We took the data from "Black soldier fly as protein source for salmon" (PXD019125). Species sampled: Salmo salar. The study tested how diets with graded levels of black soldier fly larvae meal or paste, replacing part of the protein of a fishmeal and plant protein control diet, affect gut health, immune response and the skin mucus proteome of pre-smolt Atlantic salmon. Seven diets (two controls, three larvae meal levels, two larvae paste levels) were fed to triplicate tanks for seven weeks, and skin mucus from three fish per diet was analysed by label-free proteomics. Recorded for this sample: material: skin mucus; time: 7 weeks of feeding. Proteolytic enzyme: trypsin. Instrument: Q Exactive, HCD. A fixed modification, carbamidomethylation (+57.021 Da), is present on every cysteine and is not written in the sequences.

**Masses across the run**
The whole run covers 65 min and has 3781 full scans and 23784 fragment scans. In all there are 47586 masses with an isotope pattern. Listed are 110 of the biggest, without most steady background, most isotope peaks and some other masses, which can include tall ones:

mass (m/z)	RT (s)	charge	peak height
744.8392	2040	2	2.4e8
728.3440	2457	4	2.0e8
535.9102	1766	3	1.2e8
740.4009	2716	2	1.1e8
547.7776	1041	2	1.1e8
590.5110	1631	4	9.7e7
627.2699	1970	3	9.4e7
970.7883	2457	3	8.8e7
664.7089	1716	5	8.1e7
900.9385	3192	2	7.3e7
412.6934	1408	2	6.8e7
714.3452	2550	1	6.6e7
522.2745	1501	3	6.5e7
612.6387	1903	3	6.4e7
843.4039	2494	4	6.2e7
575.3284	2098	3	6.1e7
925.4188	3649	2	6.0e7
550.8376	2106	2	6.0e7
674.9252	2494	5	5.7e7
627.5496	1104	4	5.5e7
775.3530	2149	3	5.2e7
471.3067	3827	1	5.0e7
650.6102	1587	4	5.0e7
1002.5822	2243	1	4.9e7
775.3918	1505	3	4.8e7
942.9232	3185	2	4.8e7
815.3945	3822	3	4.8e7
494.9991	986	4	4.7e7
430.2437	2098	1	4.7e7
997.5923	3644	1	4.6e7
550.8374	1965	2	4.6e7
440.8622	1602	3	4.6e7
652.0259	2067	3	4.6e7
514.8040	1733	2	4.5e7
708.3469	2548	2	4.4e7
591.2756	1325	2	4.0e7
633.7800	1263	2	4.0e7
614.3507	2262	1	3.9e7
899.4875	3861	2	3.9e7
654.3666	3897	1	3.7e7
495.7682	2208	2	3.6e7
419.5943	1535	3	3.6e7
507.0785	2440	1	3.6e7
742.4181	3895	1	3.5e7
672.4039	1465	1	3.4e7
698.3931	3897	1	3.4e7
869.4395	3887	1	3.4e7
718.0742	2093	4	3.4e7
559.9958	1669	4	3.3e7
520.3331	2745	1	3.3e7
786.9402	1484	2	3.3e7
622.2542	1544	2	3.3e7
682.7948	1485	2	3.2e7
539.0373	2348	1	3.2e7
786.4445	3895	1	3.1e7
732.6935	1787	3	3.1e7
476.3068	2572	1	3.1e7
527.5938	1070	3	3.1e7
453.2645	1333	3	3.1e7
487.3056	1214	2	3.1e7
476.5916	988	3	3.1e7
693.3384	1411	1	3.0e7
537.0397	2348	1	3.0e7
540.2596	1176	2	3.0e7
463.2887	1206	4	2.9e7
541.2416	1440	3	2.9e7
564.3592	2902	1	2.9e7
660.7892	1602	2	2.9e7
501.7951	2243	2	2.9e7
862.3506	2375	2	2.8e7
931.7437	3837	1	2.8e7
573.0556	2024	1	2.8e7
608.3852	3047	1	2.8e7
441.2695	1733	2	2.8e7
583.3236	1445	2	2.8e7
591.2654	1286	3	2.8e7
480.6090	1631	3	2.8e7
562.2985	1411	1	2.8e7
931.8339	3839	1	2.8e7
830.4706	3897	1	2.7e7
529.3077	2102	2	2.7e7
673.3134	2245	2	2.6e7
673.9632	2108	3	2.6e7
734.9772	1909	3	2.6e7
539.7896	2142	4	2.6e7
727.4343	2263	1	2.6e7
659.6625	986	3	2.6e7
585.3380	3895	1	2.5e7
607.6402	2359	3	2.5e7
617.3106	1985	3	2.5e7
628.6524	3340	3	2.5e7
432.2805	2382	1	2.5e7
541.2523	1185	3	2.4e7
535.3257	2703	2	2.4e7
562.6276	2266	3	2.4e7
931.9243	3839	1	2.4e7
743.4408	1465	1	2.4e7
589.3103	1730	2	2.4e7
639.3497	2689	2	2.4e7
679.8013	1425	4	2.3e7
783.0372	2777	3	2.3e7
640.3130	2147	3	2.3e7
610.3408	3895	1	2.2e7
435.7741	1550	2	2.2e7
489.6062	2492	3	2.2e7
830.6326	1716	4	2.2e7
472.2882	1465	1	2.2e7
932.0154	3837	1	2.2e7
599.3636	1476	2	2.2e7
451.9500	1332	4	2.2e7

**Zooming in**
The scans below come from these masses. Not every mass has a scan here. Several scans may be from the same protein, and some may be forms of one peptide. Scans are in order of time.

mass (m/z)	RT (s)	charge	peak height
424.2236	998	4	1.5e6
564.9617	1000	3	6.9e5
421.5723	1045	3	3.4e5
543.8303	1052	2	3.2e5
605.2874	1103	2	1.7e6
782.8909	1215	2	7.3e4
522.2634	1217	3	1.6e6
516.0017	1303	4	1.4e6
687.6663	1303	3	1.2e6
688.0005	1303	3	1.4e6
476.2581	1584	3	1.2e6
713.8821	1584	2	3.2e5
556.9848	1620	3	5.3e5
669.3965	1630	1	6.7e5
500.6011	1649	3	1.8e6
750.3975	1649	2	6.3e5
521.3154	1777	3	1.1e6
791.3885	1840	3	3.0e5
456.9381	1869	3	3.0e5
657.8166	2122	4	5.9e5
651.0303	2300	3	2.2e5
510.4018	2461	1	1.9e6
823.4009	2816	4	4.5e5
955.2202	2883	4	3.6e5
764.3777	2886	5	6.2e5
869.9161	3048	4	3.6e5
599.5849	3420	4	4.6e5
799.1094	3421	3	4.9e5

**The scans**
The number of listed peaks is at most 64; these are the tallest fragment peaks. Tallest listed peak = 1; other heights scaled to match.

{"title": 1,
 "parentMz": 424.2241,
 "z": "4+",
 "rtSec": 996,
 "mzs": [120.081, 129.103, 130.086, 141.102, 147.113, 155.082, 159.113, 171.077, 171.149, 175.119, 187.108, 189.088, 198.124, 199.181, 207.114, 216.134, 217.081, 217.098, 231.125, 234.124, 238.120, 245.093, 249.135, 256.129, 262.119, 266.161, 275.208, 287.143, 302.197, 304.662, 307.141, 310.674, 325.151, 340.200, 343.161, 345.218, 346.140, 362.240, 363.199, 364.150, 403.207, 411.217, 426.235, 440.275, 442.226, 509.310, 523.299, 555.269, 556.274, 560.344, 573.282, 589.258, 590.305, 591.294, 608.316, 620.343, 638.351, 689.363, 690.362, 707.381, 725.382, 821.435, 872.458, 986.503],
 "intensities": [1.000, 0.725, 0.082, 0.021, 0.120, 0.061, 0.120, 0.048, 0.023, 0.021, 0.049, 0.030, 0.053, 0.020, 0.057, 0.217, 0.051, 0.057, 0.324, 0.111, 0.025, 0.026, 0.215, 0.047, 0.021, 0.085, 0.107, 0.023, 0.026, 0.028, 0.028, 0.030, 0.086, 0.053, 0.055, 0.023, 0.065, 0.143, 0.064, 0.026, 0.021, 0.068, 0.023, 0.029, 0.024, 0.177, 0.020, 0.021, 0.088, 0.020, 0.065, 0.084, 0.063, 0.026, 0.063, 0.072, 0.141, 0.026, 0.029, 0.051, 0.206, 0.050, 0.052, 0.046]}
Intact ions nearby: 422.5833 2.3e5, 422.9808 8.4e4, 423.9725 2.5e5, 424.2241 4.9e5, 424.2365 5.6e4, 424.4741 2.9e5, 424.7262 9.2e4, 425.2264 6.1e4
Candidate: KHPGTSVNFSEFSKK with an M+1 precursor
Match probability: 99%
Assignments:
| m/z | ion |
|---|---|
| 120.081 | imm(F) |
| 129.103 | y1-H2O |
| 130.086 | y1-NH3 |
| 147.113 | y1 |
| 155.082 | PG internal |
| 159.113 | SV-CO internal |
| 171.077 | TS-H2O internal |
| 187.108 | SV internal |
| 189.088 | TS internal |
| 198.124 | SK-H2O internal |
| 216.134 | SK internal |
| 217.081 | SE internal |
| 234.124 | NF-CO internal |
| 238.120 | PGT-H2O internal |
| 249.135 | b2-NH3 |
| 256.129 | PGT internal |
| 262.119 | NF internal |
| 266.161 | b2 |
| 275.208 | y2 |
| 304.662 | b6^2 |
| 310.674 | y5-H2O^2 |
| 343.161 | PGTS internal |
| 345.218 | y3-NH3 |
| 346.140 | FSE-H2O internal |
| 362.240 | y3 |
| 363.199 | y6^2 |
| 364.150 | FSE internal |
| 403.207 | b4-NH3 |
| 411.217 | b8^2 |
| 509.310 | y4 |
| 556.274 | PGTSVN internal |
| 590.305 | b6-H2O |
| 591.294 | b6-NH3 |
| 608.316 | b6 |
| 620.343 | y5-H2O |
| 638.351 | y5 |
| 690.362 | b7-NH3 |
| 707.381 | b7 |
| 725.382 | y6 |
| 821.435 | b8 |
| 872.458 | y7 |
| 986.503 | y8 |

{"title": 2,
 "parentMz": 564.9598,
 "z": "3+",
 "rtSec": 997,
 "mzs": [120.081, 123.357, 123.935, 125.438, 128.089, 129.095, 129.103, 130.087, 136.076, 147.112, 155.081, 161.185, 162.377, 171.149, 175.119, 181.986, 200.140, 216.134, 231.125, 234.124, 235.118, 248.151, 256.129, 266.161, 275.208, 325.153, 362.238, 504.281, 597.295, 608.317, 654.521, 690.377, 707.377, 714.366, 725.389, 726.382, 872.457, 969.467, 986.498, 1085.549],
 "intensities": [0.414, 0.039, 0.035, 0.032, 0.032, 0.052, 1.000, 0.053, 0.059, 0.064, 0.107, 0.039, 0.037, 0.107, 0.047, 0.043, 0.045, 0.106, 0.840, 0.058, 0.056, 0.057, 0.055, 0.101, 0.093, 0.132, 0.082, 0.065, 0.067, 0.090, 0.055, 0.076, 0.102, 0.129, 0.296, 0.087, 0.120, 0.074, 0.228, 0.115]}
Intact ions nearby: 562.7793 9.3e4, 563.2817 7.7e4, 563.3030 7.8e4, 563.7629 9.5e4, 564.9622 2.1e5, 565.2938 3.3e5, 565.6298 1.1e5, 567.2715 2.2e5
Candidate: KHPGTSVNFSEFSKK
Match probability: 99%
Assignments:
| m/z | ion |
|---|---|
| 120.081 | imm(F) |
| 129.103 | y1-H2O |
| 130.087 | y1-NH3 |
| 147.112 | y1 |
| 248.151 | b2-H2O |
| 256.129 | PGT internal |
| 266.161 | b2 |
| 275.208 | y2 |
| 362.238 | y3 |
| 608.317 | b6 |
| 707.377 | b7 |
| 714.366 | y13^2 |
| 725.389 | y6 |
| 872.457 | y7 |
| 969.467 | y8-NH3 |
| 986.498 | y8 |
| 1085.549 | y9 |

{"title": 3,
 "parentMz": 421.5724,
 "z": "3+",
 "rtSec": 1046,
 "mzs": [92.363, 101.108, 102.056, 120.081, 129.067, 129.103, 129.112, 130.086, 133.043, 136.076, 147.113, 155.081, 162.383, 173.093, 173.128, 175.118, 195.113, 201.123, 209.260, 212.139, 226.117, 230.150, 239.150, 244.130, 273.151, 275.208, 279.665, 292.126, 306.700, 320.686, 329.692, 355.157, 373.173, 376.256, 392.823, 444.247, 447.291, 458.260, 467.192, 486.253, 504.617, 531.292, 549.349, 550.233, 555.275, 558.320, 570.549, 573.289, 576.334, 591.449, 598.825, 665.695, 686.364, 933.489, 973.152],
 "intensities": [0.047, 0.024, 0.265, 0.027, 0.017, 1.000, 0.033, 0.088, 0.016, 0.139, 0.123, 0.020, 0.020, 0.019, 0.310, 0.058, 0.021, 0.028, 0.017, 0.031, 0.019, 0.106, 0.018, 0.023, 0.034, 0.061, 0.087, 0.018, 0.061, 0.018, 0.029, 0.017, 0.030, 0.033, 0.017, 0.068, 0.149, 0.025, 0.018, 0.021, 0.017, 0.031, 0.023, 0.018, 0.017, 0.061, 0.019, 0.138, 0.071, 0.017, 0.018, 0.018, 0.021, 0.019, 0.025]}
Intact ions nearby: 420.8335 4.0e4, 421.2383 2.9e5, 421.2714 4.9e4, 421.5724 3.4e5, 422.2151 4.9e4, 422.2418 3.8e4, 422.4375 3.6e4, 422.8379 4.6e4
Candidate: SLKDELEATKK with an M+1 precursor
Match probability: 99%
Assignments:
| m/z | ion |
|---|---|
| 101.108 | imm(K) |
| 102.056 | imm(E) |
| 129.103 | y1-H2O |
| 130.086 | y1-NH3 |
| 147.113 | y1 |
| 173.128 | a2 |
| 201.123 | b2 |
| 275.208 | y2 |
| 279.665 | y5-H2O^2 |
| 373.173 | KDE internal |
| 376.256 | y3 |
| 444.247 | b4 |
| 447.291 | y4 |
| 486.253 | LKDE internal |
| 531.292 | y9^2 |
| 555.275 | b5-H2O |
| 558.320 | y5-H2O |
| 573.289 | b5 |
| 576.334 | y5 |
| 686.364 | b6 |
| 933.489 | y8 |

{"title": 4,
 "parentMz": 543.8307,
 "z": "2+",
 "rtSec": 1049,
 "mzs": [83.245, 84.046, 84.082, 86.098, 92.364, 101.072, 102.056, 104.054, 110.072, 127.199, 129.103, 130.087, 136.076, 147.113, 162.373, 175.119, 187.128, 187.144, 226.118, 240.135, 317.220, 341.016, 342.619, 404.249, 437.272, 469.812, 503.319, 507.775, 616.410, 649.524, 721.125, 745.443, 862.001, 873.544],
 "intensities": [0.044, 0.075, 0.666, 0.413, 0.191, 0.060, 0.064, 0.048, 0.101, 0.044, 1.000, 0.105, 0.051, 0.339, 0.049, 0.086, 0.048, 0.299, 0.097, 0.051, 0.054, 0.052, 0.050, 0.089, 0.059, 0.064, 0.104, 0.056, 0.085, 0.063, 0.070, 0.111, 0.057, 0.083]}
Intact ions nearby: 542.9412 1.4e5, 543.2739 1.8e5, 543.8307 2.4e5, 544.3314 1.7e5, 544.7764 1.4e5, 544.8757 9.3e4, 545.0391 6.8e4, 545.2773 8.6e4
Candidate: VNKEIVSGLK
Match probability: 99%
Assignments:
| m/z | ion |
|---|---|
| 84.046 | imm(E-H2O) |
| 84.082 | imm(K-NH3) |
| 86.098 | imm(L/I) |
| 102.056 | imm(E) |
| 129.103 | y1-H2O |
| 130.087 | y1-NH3 |
| 147.113 | y1 |
| 317.220 | y3 |
| 404.249 | y4 |
| 437.272 | y8^2 |
| 503.319 | y5 |
| 616.410 | y6 |
| 745.443 | y7 |
| 873.544 | y8 |

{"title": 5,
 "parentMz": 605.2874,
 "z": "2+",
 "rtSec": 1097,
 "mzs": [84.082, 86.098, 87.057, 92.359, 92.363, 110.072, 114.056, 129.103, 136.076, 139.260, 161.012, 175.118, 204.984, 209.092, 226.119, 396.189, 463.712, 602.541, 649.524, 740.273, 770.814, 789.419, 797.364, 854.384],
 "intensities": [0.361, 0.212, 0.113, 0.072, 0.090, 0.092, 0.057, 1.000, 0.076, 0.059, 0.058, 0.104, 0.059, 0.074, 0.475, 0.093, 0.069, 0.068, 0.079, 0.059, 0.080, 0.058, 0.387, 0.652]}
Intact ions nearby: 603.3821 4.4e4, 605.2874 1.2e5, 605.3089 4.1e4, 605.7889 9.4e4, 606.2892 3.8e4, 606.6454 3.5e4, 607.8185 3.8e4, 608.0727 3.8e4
Candidate: [Acetyl]-ANKGPSYGMSR
Match probability: 70%
Assignments:
| m/z | ion |
|---|---|
| 84.082 | imm(K-NH3) |
| 87.057 | imm(N) |
| 114.056 | b1 |
| 136.076 | imm(Y) |
| 175.118 | y1 |
| 396.189 | b4-NH3 |
| 797.364 | y7 |
| 854.384 | y8 |

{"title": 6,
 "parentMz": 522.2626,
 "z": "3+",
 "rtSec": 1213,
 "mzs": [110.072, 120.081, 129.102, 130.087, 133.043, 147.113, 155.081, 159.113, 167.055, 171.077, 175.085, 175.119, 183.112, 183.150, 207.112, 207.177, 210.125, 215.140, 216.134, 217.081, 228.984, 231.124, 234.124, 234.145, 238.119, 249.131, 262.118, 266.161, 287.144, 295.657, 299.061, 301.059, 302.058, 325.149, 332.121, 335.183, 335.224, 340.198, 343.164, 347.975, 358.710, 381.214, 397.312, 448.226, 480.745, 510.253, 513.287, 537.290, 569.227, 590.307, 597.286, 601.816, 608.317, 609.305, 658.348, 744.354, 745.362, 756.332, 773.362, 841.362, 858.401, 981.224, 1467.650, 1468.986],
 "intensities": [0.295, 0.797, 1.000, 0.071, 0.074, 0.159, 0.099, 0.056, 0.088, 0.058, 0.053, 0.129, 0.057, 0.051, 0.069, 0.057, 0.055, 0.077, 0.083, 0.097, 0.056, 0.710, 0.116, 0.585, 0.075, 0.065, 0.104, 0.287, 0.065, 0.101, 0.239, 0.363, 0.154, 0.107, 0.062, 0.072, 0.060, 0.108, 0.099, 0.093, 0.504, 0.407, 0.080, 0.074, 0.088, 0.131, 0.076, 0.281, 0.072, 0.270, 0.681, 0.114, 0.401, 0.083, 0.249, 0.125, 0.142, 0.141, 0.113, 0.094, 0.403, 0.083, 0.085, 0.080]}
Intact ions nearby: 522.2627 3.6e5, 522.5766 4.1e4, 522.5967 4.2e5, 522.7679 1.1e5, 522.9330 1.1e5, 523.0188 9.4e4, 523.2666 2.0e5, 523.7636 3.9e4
Compared with scan 2, the neutral mass is about 128.09 Da lighter. Recurring here: that scan's b2, b6 and y1. Moved by the same mass: that scan's y3 to 234.145 (y2 here), y6 to 597.286 (y5 here), y7 to 744.354 (y6 here), y8 to 858.401 (y7 here).
Candidate: KHPGTSVNFSEFSK
Match probability: 99%
Assignments:
| m/z | ion |
|---|---|
| 110.072 | imm(H) |
| 120.081 | imm(F) |
| 129.102 | y1-H2O |
| 130.087 | y1-NH3 |
| 147.113 | y1 |
| 155.081 | PG internal |
| 216.134 | y2-H2O |
| 217.081 | SE internal |
| 234.124 | NF-CO internal |
| 234.145 | y2 |
| 249.131 | b2-NH3 |
| 262.118 | NF internal |
| 266.161 | b2 |
| 295.657 | b6-H2O^2 |
| 335.224 | a3 |
| 343.164 | PGTS internal |
| 381.214 | y3 |
| 510.253 | y4 |
| 590.307 | b6-H2O |
| 597.286 | y5 |
| 608.317 | b6 |
| 744.354 | y6 |
| 841.362 | y7-NH3 |
| 858.401 | y7 |

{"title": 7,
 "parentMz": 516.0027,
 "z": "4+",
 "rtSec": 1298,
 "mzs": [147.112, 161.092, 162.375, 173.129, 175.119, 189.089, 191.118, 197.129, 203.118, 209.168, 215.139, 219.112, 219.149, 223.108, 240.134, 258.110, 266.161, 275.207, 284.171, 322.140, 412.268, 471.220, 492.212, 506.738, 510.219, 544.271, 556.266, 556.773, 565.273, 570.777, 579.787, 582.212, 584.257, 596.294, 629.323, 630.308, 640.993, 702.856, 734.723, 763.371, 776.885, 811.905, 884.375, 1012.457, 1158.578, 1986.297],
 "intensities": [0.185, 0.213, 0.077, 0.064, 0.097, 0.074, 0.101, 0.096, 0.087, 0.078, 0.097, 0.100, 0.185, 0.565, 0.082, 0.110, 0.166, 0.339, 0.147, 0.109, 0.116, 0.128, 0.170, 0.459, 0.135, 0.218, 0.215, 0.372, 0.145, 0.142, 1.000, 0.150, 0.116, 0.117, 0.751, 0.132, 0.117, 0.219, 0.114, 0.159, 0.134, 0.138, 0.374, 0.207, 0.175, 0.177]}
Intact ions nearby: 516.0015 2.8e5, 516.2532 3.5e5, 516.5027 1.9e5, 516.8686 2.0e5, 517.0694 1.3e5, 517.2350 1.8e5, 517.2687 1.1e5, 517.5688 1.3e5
Candidate: TSSYAFFVATCREEHKK
Match probability: 99%
Assignments:
| m/z | ion |
|---|---|
| 147.112 | y1 |
| 161.092 | a2 |
| 189.089 | b2 |
| 191.118 | AF-CO internal |
| 219.112 | AF internal |
| 258.110 | b3-H2O |
| 266.161 | HK internal |
| 275.207 | y2 |
| 322.140 | SYA internal |
| 412.268 | y3 |
| 492.212 | b5-H2O |
| 510.219 | b5 |
| 544.271 | y8^2 |
| 570.777 | y9-H2O^2 |
| 579.787 | y9^2 |
| 629.323 | y10^2 |
| 702.856 | y11^2 |
| 811.905 | y13^2 |
| 1158.578 | y9 |

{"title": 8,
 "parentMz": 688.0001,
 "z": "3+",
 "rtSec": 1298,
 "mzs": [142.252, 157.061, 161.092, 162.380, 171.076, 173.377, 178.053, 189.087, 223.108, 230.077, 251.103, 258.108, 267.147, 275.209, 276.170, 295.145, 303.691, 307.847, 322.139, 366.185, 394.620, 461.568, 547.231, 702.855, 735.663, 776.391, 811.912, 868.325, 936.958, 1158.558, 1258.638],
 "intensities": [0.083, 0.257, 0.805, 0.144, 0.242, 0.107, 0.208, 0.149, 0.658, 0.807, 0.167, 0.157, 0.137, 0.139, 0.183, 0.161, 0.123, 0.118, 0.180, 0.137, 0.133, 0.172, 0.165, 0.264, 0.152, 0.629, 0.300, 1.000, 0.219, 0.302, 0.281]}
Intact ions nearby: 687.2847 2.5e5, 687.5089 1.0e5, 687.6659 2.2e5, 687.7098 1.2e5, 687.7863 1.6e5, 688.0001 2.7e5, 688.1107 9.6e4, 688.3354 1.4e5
Candidate: TSSYAFFVATCREEHKK with an M+1 precursor
Match probability: 90%
Assignments:
| m/z | ion |
|---|---|
| 161.092 | a2 |
| 171.076 | b2-H2O |
| 189.087 | b2 |
| 258.108 | b3-H2O |
| 275.209 | y2 |
| 322.139 | SYA internal |
| 547.231 | TCRE internal |
| 702.855 | y11^2 |
| 776.391 | y12^2 |
| 811.912 | y13^2 |
| 936.958 | y15^2 |
| 1158.558 | y9 |

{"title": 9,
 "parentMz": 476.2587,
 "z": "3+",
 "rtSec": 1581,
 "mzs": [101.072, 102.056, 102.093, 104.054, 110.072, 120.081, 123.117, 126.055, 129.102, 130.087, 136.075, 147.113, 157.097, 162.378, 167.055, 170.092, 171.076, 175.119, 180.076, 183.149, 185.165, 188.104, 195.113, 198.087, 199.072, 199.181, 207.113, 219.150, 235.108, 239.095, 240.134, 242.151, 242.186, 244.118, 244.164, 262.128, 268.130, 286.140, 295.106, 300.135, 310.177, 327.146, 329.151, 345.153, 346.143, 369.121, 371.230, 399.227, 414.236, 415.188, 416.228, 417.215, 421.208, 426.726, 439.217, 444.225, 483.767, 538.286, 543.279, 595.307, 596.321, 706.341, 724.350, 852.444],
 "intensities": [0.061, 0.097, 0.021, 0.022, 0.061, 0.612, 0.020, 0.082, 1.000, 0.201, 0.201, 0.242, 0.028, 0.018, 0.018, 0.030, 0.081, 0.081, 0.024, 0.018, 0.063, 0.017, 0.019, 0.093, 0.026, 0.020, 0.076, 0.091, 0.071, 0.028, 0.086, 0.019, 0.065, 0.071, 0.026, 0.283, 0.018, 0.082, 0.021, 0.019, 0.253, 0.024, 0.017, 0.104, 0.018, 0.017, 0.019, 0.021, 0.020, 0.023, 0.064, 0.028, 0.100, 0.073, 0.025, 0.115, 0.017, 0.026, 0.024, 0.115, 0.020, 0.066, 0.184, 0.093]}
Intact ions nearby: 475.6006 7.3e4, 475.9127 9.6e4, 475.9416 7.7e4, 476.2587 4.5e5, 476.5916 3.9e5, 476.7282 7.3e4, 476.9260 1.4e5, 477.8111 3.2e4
Candidate: QSFVLKEGVEYK
Match probability: 99%
Assignments:
| m/z | ion |
|---|---|
| 101.072 | a1 |
| 102.056 | imm(E) |
| 120.081 | imm(F) |
| 129.102 | y1-H2O |
| 130.087 | y1-NH3 |
| 136.075 | imm(Y) |
| 147.113 | y1 |
| 157.097 | GV internal |
| 188.104 | a2 |
| 198.087 | b2-H2O |
| 199.072 | b2-NH3 |
| 207.113 | SF-CO internal |
| 235.108 | SF internal |
| 242.186 | LK internal |
| 268.130 | EGV-H2O internal |
| 286.140 | EGV internal |
| 310.177 | y2 |
| 345.153 | b3-H2O |
| 346.143 | b3-NH3 |
| 371.230 | LKE internal |
| 414.236 | KEGV internal |
| 421.208 | y3-H2O |
| 426.726 | y7^2 |
| 439.217 | y3 |
| 444.225 | b4-H2O |
| 538.286 | y4 |
| 595.307 | y5 |
| 706.341 | y6-H2O |
| 724.350 | y6 |
| 852.444 | y7 |

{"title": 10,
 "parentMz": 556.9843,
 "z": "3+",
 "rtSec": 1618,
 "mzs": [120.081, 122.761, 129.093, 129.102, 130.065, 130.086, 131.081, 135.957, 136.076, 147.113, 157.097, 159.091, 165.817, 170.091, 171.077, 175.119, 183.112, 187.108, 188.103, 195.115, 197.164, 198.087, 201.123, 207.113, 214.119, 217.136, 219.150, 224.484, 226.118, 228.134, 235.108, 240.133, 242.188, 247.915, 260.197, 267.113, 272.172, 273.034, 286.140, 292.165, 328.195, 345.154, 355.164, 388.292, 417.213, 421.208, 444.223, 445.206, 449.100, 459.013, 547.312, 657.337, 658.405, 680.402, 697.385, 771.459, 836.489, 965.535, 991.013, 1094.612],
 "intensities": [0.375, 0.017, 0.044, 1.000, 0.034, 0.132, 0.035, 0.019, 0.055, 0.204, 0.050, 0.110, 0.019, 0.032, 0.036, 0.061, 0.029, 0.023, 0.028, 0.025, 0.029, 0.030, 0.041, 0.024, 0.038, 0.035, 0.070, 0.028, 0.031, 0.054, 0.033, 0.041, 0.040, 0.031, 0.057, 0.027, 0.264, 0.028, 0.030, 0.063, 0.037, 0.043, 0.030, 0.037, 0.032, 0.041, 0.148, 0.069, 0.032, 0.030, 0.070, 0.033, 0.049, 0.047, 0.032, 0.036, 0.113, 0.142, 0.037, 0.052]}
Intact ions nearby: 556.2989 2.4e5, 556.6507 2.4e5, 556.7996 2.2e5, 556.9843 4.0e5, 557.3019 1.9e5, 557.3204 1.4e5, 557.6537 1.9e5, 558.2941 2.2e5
Candidate: QSFVLKEGVEYKIK with an M+1 precursor
Match probability: 99%
Assignments:
| m/z | ion |
|---|---|
| 120.081 | imm(F) |
| 129.102 | y1-H2O |
| 130.086 | y1-NH3 |
| 136.076 | imm(Y) |
| 147.113 | y1 |
| 188.103 | a2 |
| 198.087 | b2-H2O |
| 242.188 | y2-H2O |
| 260.197 | y2 |
| 286.140 | EGV internal |
| 345.154 | b3-H2O |
| 388.292 | y3 |
| 421.208 | EYK internal |
| 444.223 | b4-H2O |
| 445.206 | b4-NH3 |
| 547.312 | y9^2 |
| 680.402 | y5 |
| 836.489 | y7 |
| 965.535 | y8 |

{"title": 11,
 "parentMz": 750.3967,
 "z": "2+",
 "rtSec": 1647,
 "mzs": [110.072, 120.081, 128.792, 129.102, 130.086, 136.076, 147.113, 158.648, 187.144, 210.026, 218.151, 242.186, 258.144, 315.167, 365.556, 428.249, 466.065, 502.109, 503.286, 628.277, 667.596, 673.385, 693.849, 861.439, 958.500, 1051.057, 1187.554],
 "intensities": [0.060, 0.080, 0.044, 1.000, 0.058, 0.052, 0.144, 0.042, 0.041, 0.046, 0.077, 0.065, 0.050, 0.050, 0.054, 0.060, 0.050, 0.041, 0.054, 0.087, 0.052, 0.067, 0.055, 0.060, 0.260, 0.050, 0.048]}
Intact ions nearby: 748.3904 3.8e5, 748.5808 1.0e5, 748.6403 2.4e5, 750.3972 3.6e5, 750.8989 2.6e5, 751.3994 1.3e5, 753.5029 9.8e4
Candidate: IKADNPGMGIGDIAK
Match probability: 99%
Assignments:
| m/z | ion |
|---|---|
| 129.102 | y1-H2O |
| 130.086 | y1-NH3 |
| 147.113 | y1 |
| 218.151 | y2 |
| 242.186 | b2 |
| 315.167 | KAD internal |
| 428.249 | b4 |
| 503.286 | y5 |
| 673.385 | y7 |
| 693.849 | y14^2 |
| 861.439 | y9 |
| 958.500 | y10 |
| 1187.554 | y12 |

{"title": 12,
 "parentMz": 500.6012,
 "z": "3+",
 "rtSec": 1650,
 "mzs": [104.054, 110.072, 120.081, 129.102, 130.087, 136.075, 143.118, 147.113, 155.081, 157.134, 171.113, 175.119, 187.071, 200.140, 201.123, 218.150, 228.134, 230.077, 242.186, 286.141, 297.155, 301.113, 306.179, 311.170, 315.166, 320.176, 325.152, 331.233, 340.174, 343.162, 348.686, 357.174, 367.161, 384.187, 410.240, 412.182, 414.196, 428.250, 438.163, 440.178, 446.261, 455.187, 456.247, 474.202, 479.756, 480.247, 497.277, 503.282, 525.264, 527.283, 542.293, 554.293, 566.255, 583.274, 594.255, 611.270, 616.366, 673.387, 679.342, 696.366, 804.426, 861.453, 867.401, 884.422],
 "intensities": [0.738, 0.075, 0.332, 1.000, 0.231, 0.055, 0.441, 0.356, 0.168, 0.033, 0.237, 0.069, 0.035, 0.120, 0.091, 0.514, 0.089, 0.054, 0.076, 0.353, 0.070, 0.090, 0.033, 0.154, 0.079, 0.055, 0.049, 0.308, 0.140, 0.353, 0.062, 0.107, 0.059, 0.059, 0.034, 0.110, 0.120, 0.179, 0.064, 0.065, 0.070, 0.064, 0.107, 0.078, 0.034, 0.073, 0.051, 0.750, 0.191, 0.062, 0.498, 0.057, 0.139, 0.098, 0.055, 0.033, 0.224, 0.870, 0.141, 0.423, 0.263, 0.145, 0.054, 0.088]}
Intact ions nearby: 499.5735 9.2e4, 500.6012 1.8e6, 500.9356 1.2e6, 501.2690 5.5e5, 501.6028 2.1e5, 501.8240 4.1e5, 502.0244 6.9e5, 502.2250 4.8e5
The same neutral mass as scan 11, in a different charge state and at about the same time. The peaks in common include that scan's b2, b4, y1, y2, y5, y7 and y9.
Candidate: IKADNPGMGIGDIAK
Match probability: 99%
Assignments:
| m/z | ion |
|---|---|
| 104.054 | imm(M) |
| 129.102 | y1-H2O |
| 130.087 | y1-NH3 |
| 143.118 | GI-CO internal |
| 147.113 | y1 |
| 155.081 | PG internal |
| 171.113 | GI internal |
| 187.071 | AD internal |
| 200.140 | y2-H2O |
| 201.123 | y2-NH3 |
| 218.150 | y2 |
| 228.134 | GIG internal |
| 230.077 | DN internal |
| 242.186 | b2 |
| 286.141 | IGD internal |
| 301.113 | ADN internal |
| 311.170 | b6-H2O^2 |
| 315.166 | KAD internal |
| 320.176 | b6^2 |
| 331.233 | y3 |
| 340.174 | b7-NH3^2 |
| 343.162 | GIGD internal |
| 348.686 | b7^2 |
| 357.174 | GDIA internal |
| 410.240 | b4-H2O |
| 428.250 | b4 |
| 446.261 | y4 |
| 479.756 | y10^2 |
| 503.282 | y5 |
| 525.264 | b5-NH3 |
| 542.293 | b5 |
| 616.366 | y6 |
| 673.387 | y7 |
| 679.342 | b7-NH3 |
| 696.366 | b7 |
| 804.426 | y8 |
| 861.453 | y9 |
| 867.401 | b9-NH3 |
| 884.422 | b9 |

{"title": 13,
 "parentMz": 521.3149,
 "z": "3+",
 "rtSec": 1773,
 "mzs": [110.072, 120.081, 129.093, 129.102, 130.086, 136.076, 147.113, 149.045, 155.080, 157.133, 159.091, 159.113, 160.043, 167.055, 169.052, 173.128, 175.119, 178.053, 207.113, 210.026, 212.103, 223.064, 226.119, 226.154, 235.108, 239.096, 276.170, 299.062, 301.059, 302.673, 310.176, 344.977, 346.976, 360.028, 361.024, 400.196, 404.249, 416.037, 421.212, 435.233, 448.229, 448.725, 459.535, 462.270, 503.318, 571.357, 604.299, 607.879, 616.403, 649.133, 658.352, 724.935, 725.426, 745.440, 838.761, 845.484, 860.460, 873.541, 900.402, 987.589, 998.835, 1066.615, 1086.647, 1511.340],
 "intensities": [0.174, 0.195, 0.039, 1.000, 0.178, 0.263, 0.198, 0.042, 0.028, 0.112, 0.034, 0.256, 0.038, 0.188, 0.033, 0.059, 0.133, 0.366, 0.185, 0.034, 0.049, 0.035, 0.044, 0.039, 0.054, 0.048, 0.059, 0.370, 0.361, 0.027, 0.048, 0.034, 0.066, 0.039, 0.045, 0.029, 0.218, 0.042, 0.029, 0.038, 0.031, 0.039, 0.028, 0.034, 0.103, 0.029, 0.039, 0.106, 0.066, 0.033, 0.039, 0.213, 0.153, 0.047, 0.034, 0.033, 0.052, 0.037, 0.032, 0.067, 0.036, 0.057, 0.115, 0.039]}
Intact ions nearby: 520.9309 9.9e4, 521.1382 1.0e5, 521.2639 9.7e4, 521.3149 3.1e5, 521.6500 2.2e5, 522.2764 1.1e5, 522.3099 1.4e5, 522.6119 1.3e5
Compared with scan 4, this peptide measures about 475.28 Da heavier. Recurring here: scan 4's y1, y4, y5, y6, y7 and y8.
Candidate: ISFKVNKEIVSGLK
Match probability: 99%
Assignments:
| m/z | ion |
|---|---|
| 120.081 | imm(F) |
| 129.102 | y1-H2O |
| 130.086 | y1-NH3 |
| 147.113 | y1 |
| 159.113 | y3^2 |
| 173.128 | a2 |
| 404.249 | y4 |
| 462.270 | SFKV internal |
| 503.318 | y5 |
| 607.879 | y11^2 |
| 616.403 | y6 |
| 724.935 | y13^2 |
| 745.440 | y7 |
| 873.541 | y8 |
| 987.589 | y9 |
| 1086.647 | y10 |

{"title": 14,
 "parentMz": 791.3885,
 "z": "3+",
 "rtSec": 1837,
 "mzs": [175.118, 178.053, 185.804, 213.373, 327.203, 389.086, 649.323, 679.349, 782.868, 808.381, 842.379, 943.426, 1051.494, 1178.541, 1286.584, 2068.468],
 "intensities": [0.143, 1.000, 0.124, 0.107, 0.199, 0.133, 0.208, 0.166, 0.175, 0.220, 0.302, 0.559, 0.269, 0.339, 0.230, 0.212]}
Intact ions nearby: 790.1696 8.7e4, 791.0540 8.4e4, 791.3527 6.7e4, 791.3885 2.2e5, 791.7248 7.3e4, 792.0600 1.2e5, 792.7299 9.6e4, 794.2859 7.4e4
Candidate: GVIGLQMGSNKGASQTGMSYGATR with an M+1 precursor
Match probability: 90%
Assignments:
| m/z | ion |
|---|---|
| 175.118 | y1 |
| 327.203 | b4 |
| 808.381 | y16^2 |
| 842.379 | y8 |
| 943.426 | y9 |
| 1051.494 | y21^2 |
| 1286.584 | y13 |

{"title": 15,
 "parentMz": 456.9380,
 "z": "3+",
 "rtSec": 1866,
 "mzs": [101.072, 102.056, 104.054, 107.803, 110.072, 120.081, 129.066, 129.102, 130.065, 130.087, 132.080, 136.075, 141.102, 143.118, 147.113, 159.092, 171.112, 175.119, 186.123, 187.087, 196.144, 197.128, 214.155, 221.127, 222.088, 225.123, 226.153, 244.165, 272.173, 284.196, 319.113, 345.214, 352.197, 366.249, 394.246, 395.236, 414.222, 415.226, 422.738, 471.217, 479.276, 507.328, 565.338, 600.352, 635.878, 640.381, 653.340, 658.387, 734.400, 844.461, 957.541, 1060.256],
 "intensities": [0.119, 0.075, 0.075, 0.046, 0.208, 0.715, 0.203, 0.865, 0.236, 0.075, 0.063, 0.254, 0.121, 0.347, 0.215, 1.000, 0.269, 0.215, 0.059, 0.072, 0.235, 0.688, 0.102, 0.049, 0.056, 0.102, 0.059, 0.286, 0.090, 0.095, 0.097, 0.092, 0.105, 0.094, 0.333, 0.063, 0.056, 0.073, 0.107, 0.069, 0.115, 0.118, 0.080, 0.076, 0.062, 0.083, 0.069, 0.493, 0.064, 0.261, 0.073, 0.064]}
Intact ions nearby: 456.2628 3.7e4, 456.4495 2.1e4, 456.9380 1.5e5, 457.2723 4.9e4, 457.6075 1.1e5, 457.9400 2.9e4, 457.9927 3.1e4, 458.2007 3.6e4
Candidate: QLGLLWGKQTPK
Match probability: 99%
Assignments:
| m/z | ion |
|---|---|
| 101.072 | a1 |
| 129.102 | y1-H2O |
| 130.087 | y1-NH3 |
| 147.113 | y1 |
| 159.092 | imm(W) |
| 214.155 | a2 |
| 225.123 | b2-NH3 |
| 226.153 | y2-H2O |
| 244.165 | y2 |
| 284.196 | LGL internal |
| 345.214 | y3 |
| 394.246 | b4-H2O |
| 395.236 | b4-NH3 |
| 414.222 | y7-NH3^2 |
| 415.226 | GKQT internal |
| 422.738 | y7^2 |
| 479.276 | y8^2 |
| 507.328 | b5-H2O |
| 640.381 | y6-H2O |
| 658.387 | y6 |
| 844.461 | y7 |
| 957.541 | y8 |

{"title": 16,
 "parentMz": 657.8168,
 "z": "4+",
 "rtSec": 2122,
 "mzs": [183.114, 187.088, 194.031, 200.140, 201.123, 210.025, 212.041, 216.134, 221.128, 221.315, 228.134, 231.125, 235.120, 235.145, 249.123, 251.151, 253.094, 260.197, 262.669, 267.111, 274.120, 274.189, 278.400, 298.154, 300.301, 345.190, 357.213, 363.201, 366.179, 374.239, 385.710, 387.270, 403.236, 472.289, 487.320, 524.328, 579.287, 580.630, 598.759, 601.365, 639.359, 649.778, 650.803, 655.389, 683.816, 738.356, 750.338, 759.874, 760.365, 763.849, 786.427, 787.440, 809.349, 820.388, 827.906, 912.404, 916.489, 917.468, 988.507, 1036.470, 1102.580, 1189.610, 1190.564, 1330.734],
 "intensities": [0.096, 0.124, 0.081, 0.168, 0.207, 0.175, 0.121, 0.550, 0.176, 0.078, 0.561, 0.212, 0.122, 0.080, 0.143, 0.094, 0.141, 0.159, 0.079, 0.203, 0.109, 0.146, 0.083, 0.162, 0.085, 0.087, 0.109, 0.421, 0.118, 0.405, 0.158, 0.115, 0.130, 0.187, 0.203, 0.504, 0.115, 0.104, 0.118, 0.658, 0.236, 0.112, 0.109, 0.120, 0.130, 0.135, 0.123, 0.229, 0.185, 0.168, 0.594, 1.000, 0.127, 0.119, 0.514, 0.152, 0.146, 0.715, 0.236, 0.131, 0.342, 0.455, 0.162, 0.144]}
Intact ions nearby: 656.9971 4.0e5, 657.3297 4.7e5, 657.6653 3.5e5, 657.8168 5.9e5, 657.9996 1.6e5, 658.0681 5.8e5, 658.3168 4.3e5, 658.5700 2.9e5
Candidate: SKFTDDDKHDHLSWEWNLNIK
Match probability: 99%
Assignments:
| m/z | ion |
|---|---|
| 216.134 | b2 |
| 260.197 | y2 |
| 345.190 | b3-H2O |
| 357.213 | y3-NH3 |
| 363.201 | b3 |
| 366.179 | DHL internal |
| 374.239 | y3 |
| 385.710 | y6-NH3^2 |
| 487.320 | y4 |
| 579.287 | b5 |
| 601.365 | y5 |
| 763.849 | b13^2 |
| 787.440 | y6 |
| 912.404 | b15-H2O^2 |
| 916.489 | y7 |
| 1102.580 | y8 |
| 1189.610 | y9 |

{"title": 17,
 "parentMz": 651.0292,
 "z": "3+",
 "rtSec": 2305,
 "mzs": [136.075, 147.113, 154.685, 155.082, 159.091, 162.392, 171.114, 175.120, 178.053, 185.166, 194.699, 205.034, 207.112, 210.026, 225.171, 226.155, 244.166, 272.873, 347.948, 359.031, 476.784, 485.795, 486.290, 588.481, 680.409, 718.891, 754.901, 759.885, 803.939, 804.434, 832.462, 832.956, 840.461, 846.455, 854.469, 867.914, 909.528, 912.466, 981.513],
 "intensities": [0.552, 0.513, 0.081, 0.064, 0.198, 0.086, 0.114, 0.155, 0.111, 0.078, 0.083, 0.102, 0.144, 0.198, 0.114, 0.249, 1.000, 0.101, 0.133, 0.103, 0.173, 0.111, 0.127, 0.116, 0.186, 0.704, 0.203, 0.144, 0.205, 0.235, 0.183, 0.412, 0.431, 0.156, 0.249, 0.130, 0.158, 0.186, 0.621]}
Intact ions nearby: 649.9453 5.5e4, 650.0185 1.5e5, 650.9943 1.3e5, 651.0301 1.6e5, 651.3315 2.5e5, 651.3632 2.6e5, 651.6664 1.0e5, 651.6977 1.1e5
Candidate: RIPLAEWDARIDAVTPK
Match probability: 90%
Assignments:
| m/z | ion |
|---|---|
| 147.113 | y1 |
| 159.091 | imm(W) |
| 171.114 | AV internal |
| 175.120 | b3-H2O^2 |
| 226.155 | y2-H2O |
| 244.166 | y2 |
| 476.784 | y9-H2O^2 |
| 485.795 | y9^2 |
| 680.409 | b6 |
| 718.891 | b12^2 |
| 803.939 | b14^2 |
| 804.434 | b14^2+i |
| 854.469 | b15^2 |
| 981.513 | b8 |

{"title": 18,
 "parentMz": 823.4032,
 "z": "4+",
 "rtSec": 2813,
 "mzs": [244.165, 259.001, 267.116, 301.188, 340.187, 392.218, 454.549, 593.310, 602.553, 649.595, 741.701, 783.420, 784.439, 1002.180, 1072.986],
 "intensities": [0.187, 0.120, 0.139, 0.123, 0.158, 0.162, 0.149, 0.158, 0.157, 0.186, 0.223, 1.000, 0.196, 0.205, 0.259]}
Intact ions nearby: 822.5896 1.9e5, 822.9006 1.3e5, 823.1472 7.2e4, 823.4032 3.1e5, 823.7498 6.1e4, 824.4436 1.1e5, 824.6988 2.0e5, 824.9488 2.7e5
Candidate: VDKSDYMVGSYGPRPAEYEFLTPLEEAPK with an M+2 precursor
Match probability: 60%
Assignments:
| m/z | ion |
|---|---|
| 244.165 | y2 |
| 340.187 | PLE internal |
| 392.218 | y7^2 |
| 783.420 | y7 |
| 1072.986 | b19^2 |

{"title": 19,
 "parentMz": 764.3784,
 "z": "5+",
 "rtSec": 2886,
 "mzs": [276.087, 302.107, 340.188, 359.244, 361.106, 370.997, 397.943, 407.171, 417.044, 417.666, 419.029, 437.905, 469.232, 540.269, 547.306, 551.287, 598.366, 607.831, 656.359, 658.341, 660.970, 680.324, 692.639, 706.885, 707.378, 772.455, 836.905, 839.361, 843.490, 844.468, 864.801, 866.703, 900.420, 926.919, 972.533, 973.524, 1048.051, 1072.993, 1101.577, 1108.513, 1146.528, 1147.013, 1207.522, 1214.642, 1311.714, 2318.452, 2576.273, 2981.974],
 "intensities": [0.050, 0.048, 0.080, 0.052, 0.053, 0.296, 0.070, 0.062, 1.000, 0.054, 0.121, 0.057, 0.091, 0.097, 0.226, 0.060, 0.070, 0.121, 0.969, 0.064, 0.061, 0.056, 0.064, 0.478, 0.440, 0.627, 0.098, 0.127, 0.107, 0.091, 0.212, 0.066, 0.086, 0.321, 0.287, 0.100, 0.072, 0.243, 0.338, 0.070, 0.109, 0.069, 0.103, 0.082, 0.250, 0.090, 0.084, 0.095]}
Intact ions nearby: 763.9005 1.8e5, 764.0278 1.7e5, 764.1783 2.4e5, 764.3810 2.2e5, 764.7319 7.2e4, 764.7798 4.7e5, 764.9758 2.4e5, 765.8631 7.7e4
Candidate: VDKSDYMVGSYGPRPAEYEFLTPLEEAPKGMLAR with an M+1 precursor
Match probability: 90%
Assignments:
| m/z | ion |
|---|---|
| 340.188 | PLE internal |
| 359.244 | y3 |
| 437.905 | y12^3 |
| 469.232 | PLEE internal |
| 540.269 | PLEEA internal |
| 547.306 | y5 |
| 551.287 | y10^2 |
| 607.831 | y11^2 |
| 656.359 | y12^2 |
| 706.885 | y13^2 |
| 772.455 | y7 |
| 839.361 | b7 |
| 843.490 | y8 |
| 926.919 | b17^2 |
| 972.533 | y9 |
| 1072.993 | b19^2 |
| 1101.577 | y10 |
| 1146.528 | b20^2 |
| 1214.642 | y11 |
| 1311.714 | y12 |

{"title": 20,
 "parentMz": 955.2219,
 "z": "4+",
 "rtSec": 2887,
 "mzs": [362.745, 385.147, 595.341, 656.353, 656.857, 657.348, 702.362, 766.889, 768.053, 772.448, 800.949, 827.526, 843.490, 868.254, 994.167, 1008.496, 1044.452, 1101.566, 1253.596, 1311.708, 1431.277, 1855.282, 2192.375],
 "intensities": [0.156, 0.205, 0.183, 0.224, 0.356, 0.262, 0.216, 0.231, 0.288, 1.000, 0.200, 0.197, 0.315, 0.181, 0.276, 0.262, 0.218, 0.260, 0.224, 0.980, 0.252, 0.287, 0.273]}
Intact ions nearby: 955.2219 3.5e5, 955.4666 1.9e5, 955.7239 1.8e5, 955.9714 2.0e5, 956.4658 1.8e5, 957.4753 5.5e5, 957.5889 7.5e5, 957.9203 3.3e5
Candidate: VDKSDYMVGSYGPRPAEYEFLTPLEEAPKGMLAR with an M+1 precursor
Match probability: 60%
Assignments:
| m/z | ion |
|---|---|
| 656.353 | y12^2 |
| 656.857 | y12^2+i |
| 772.448 | y7 |
| 843.490 | y8 |
| 1101.566 | y10 |
| 1253.596 | b22^2 |
| 1311.708 | y12 |

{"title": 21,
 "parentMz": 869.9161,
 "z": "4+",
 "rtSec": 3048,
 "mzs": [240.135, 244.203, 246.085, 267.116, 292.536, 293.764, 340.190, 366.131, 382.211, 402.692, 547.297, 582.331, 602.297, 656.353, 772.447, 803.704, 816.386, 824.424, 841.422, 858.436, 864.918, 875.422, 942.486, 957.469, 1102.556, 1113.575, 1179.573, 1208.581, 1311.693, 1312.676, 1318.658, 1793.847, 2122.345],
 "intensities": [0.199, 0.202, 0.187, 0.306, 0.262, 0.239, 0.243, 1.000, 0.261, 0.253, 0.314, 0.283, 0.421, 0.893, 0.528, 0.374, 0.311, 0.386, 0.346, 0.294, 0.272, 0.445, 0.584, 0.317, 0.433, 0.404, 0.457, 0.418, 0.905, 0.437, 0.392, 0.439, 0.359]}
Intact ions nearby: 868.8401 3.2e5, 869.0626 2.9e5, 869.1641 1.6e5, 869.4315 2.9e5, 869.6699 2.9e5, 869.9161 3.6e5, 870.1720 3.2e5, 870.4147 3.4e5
Candidate: SDYMVGSYGPRPAEYEFLTPLEEAPKGMLAR with an M+2 precursor
Match probability: 60%
Assignments:
| m/z | ion |
|---|---|
| 366.131 | b3 |
| 547.297 | y5 |
| 656.353 | y12^2 |
| 772.447 | y7 |
| 864.918 | precursor-H2O^4 |
| 1311.693 | y12 |

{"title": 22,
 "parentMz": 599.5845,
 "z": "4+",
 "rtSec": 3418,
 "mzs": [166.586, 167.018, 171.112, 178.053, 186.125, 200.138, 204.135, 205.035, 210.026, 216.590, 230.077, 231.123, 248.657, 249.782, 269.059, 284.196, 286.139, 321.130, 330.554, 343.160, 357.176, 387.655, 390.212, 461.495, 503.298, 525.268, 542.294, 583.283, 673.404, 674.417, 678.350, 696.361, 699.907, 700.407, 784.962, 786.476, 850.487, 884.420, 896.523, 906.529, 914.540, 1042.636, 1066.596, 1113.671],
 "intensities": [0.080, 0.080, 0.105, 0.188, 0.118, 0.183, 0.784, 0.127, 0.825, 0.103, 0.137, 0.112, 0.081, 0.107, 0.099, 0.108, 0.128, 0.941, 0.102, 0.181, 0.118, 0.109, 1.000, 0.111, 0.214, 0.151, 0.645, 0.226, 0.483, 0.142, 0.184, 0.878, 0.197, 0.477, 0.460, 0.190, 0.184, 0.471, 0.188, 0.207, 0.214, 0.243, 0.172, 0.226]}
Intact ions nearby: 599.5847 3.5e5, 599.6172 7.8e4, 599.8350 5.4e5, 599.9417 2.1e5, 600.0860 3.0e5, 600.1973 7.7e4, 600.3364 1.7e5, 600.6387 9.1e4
Compared with scan 12, this peptide measures about 895.53 Da heavier. The peaks in common include that scan's b5, b7 and b9. Shifted by that mass: that scan's y1 to 1042.636 (y9 here), y2 to 1113.671 (y10 here).
Candidate: IKADNPGMGIGDIAKQLGLLWGK
Match probability: 99%
Assignments:
| m/z | ion |
|---|---|
| 171.112 | GI internal |
| 186.125 | y2-H2O |
| 200.138 | KA internal |
| 204.135 | y2 |
| 230.077 | DN internal |
| 284.196 | LGL internal |
| 286.139 | IGD internal |
| 343.160 | GIGD internal |
| 357.176 | GDIA internal |
| 390.212 | y3 |
| 503.298 | y4 |
| 525.268 | b5-NH3 |
| 542.294 | b5 |
| 673.404 | y6 |
| 678.350 | b7-H2O |
| 696.361 | b7 |
| 699.907 | y13^2 |
| 784.962 | y15^2 |
| 786.476 | y7 |
| 850.487 | y16^2 |
| 884.420 | b9 |
| 914.540 | y8 |
| 1042.636 | y9 |
| 1113.671 | y10 |

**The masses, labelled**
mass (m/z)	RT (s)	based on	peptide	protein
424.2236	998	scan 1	KHPGTSVNFSEFSKK with an M+1 precursor	High mobility group protein B2 (A0A1S3REB9)
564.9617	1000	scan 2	KHPGTSVNFSEFSKK	High mobility group protein B2 (A0A1S3REB9)
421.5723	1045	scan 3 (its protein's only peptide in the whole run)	SLKDELEATKK with an M+1 precursor	BAP31 (rests on one peptide)
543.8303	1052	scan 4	VNKEIVSGLK	GDIR
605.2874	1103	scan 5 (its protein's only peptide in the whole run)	[Acetyl]-ANKGPSYGMSR (uncertain)	Transgelin (A0A1S3SYN1), if the peptide is right (rests on one peptide)
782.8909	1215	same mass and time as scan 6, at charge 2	KHPGTSVNFSEFSK	High mobility group protein B2 (A0A1S3REB9)
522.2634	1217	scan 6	KHPGTSVNFSEFSK	High mobility group protein B2 (A0A1S3REB9)
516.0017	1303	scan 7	TSSYAFFVATCREEHKK	High mobility group protein B2 (A0A1S3REB9)
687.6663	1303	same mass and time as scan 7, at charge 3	TSSYAFFVATCREEHKK	High mobility group protein B2 (A0A1S3REB9)
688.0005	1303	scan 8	TSSYAFFVATCREEHKK with an M+1 precursor	High mobility group protein B2 (A0A1S3REB9)
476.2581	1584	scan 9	QSFVLKEGVEYK	GDIR
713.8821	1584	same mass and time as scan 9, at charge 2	QSFVLKEGVEYK	GDIR
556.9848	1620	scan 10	QSFVLKEGVEYKIK with an M+1 precursor	GDIR
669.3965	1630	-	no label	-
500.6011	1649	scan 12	IKADNPGMGIGDIAK	High mobility group protein B2 (A0A1S3REB9)
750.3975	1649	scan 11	IKADNPGMGIGDIAK	High mobility group protein B2 (A0A1S3REB9)
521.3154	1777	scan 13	ISFKVNKEIVSGLK	GDIR
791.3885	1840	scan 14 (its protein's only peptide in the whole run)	GVIGLQMGSNKGASQTGMSYGATR with an M+1 precursor	Transgelin (A0A1S3SYN1) (rests on one peptide)
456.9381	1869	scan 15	QLGLLWGKQTPK	High mobility group protein B2 (A0A1S3REB9)
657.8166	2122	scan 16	SKFTDDDKHDHLSWEWNLNIK	GDIR
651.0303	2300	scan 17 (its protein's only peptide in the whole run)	RIPLAEWDARIDAVTPK	Cytochrome b-c1 complex subunit 1, mitochondrial (A0A1S3LCZ9) (rests on one peptide)
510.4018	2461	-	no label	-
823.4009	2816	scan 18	VDKSDYMVGSYGPRPAEYEFLTPLEEAPK with an M+2 precursor (uncertain)	GDIR, if the peptide is right
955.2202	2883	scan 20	VDKSDYMVGSYGPRPAEYEFLTPLEEAPKGMLAR with an M+1 precursor (uncertain)	GDIR, if the peptide is right
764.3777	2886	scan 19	VDKSDYMVGSYGPRPAEYEFLTPLEEAPKGMLAR with an M+1 precursor	GDIR
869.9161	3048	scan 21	SDYMVGSYGPRPAEYEFLTPLEEAPKGMLAR with an M+2 precursor (uncertain)	GDIR, if the peptide is right
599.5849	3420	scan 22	IKADNPGMGIGDIAKQLGLLWGK	High mobility group protein B2 (A0A1S3REB9)
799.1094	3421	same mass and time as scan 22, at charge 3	IKADNPGMGIGDIAKQLGLLWGK	High mobility group protein B2 (A0A1S3REB9)

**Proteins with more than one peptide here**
- Scans 1, 2, 6, 7, 8, 11, 12, 15 and 22: 6 peptides of High mobility group protein B2 (LOC106602389, A0A1S3REB9). These scans cover residues 37-68 and 139-165 of its 238 residues.
- Scans 4, 9, 10, 13, 16 and 19: 6 peptides of Rho GDP-dissociation inhibitor 1 (GDIR, B5X0W2). These scans cover residues 101-128, 140-173 and 180-200 of its 205 residues. Scans 18, 20 and 21 may belong here too.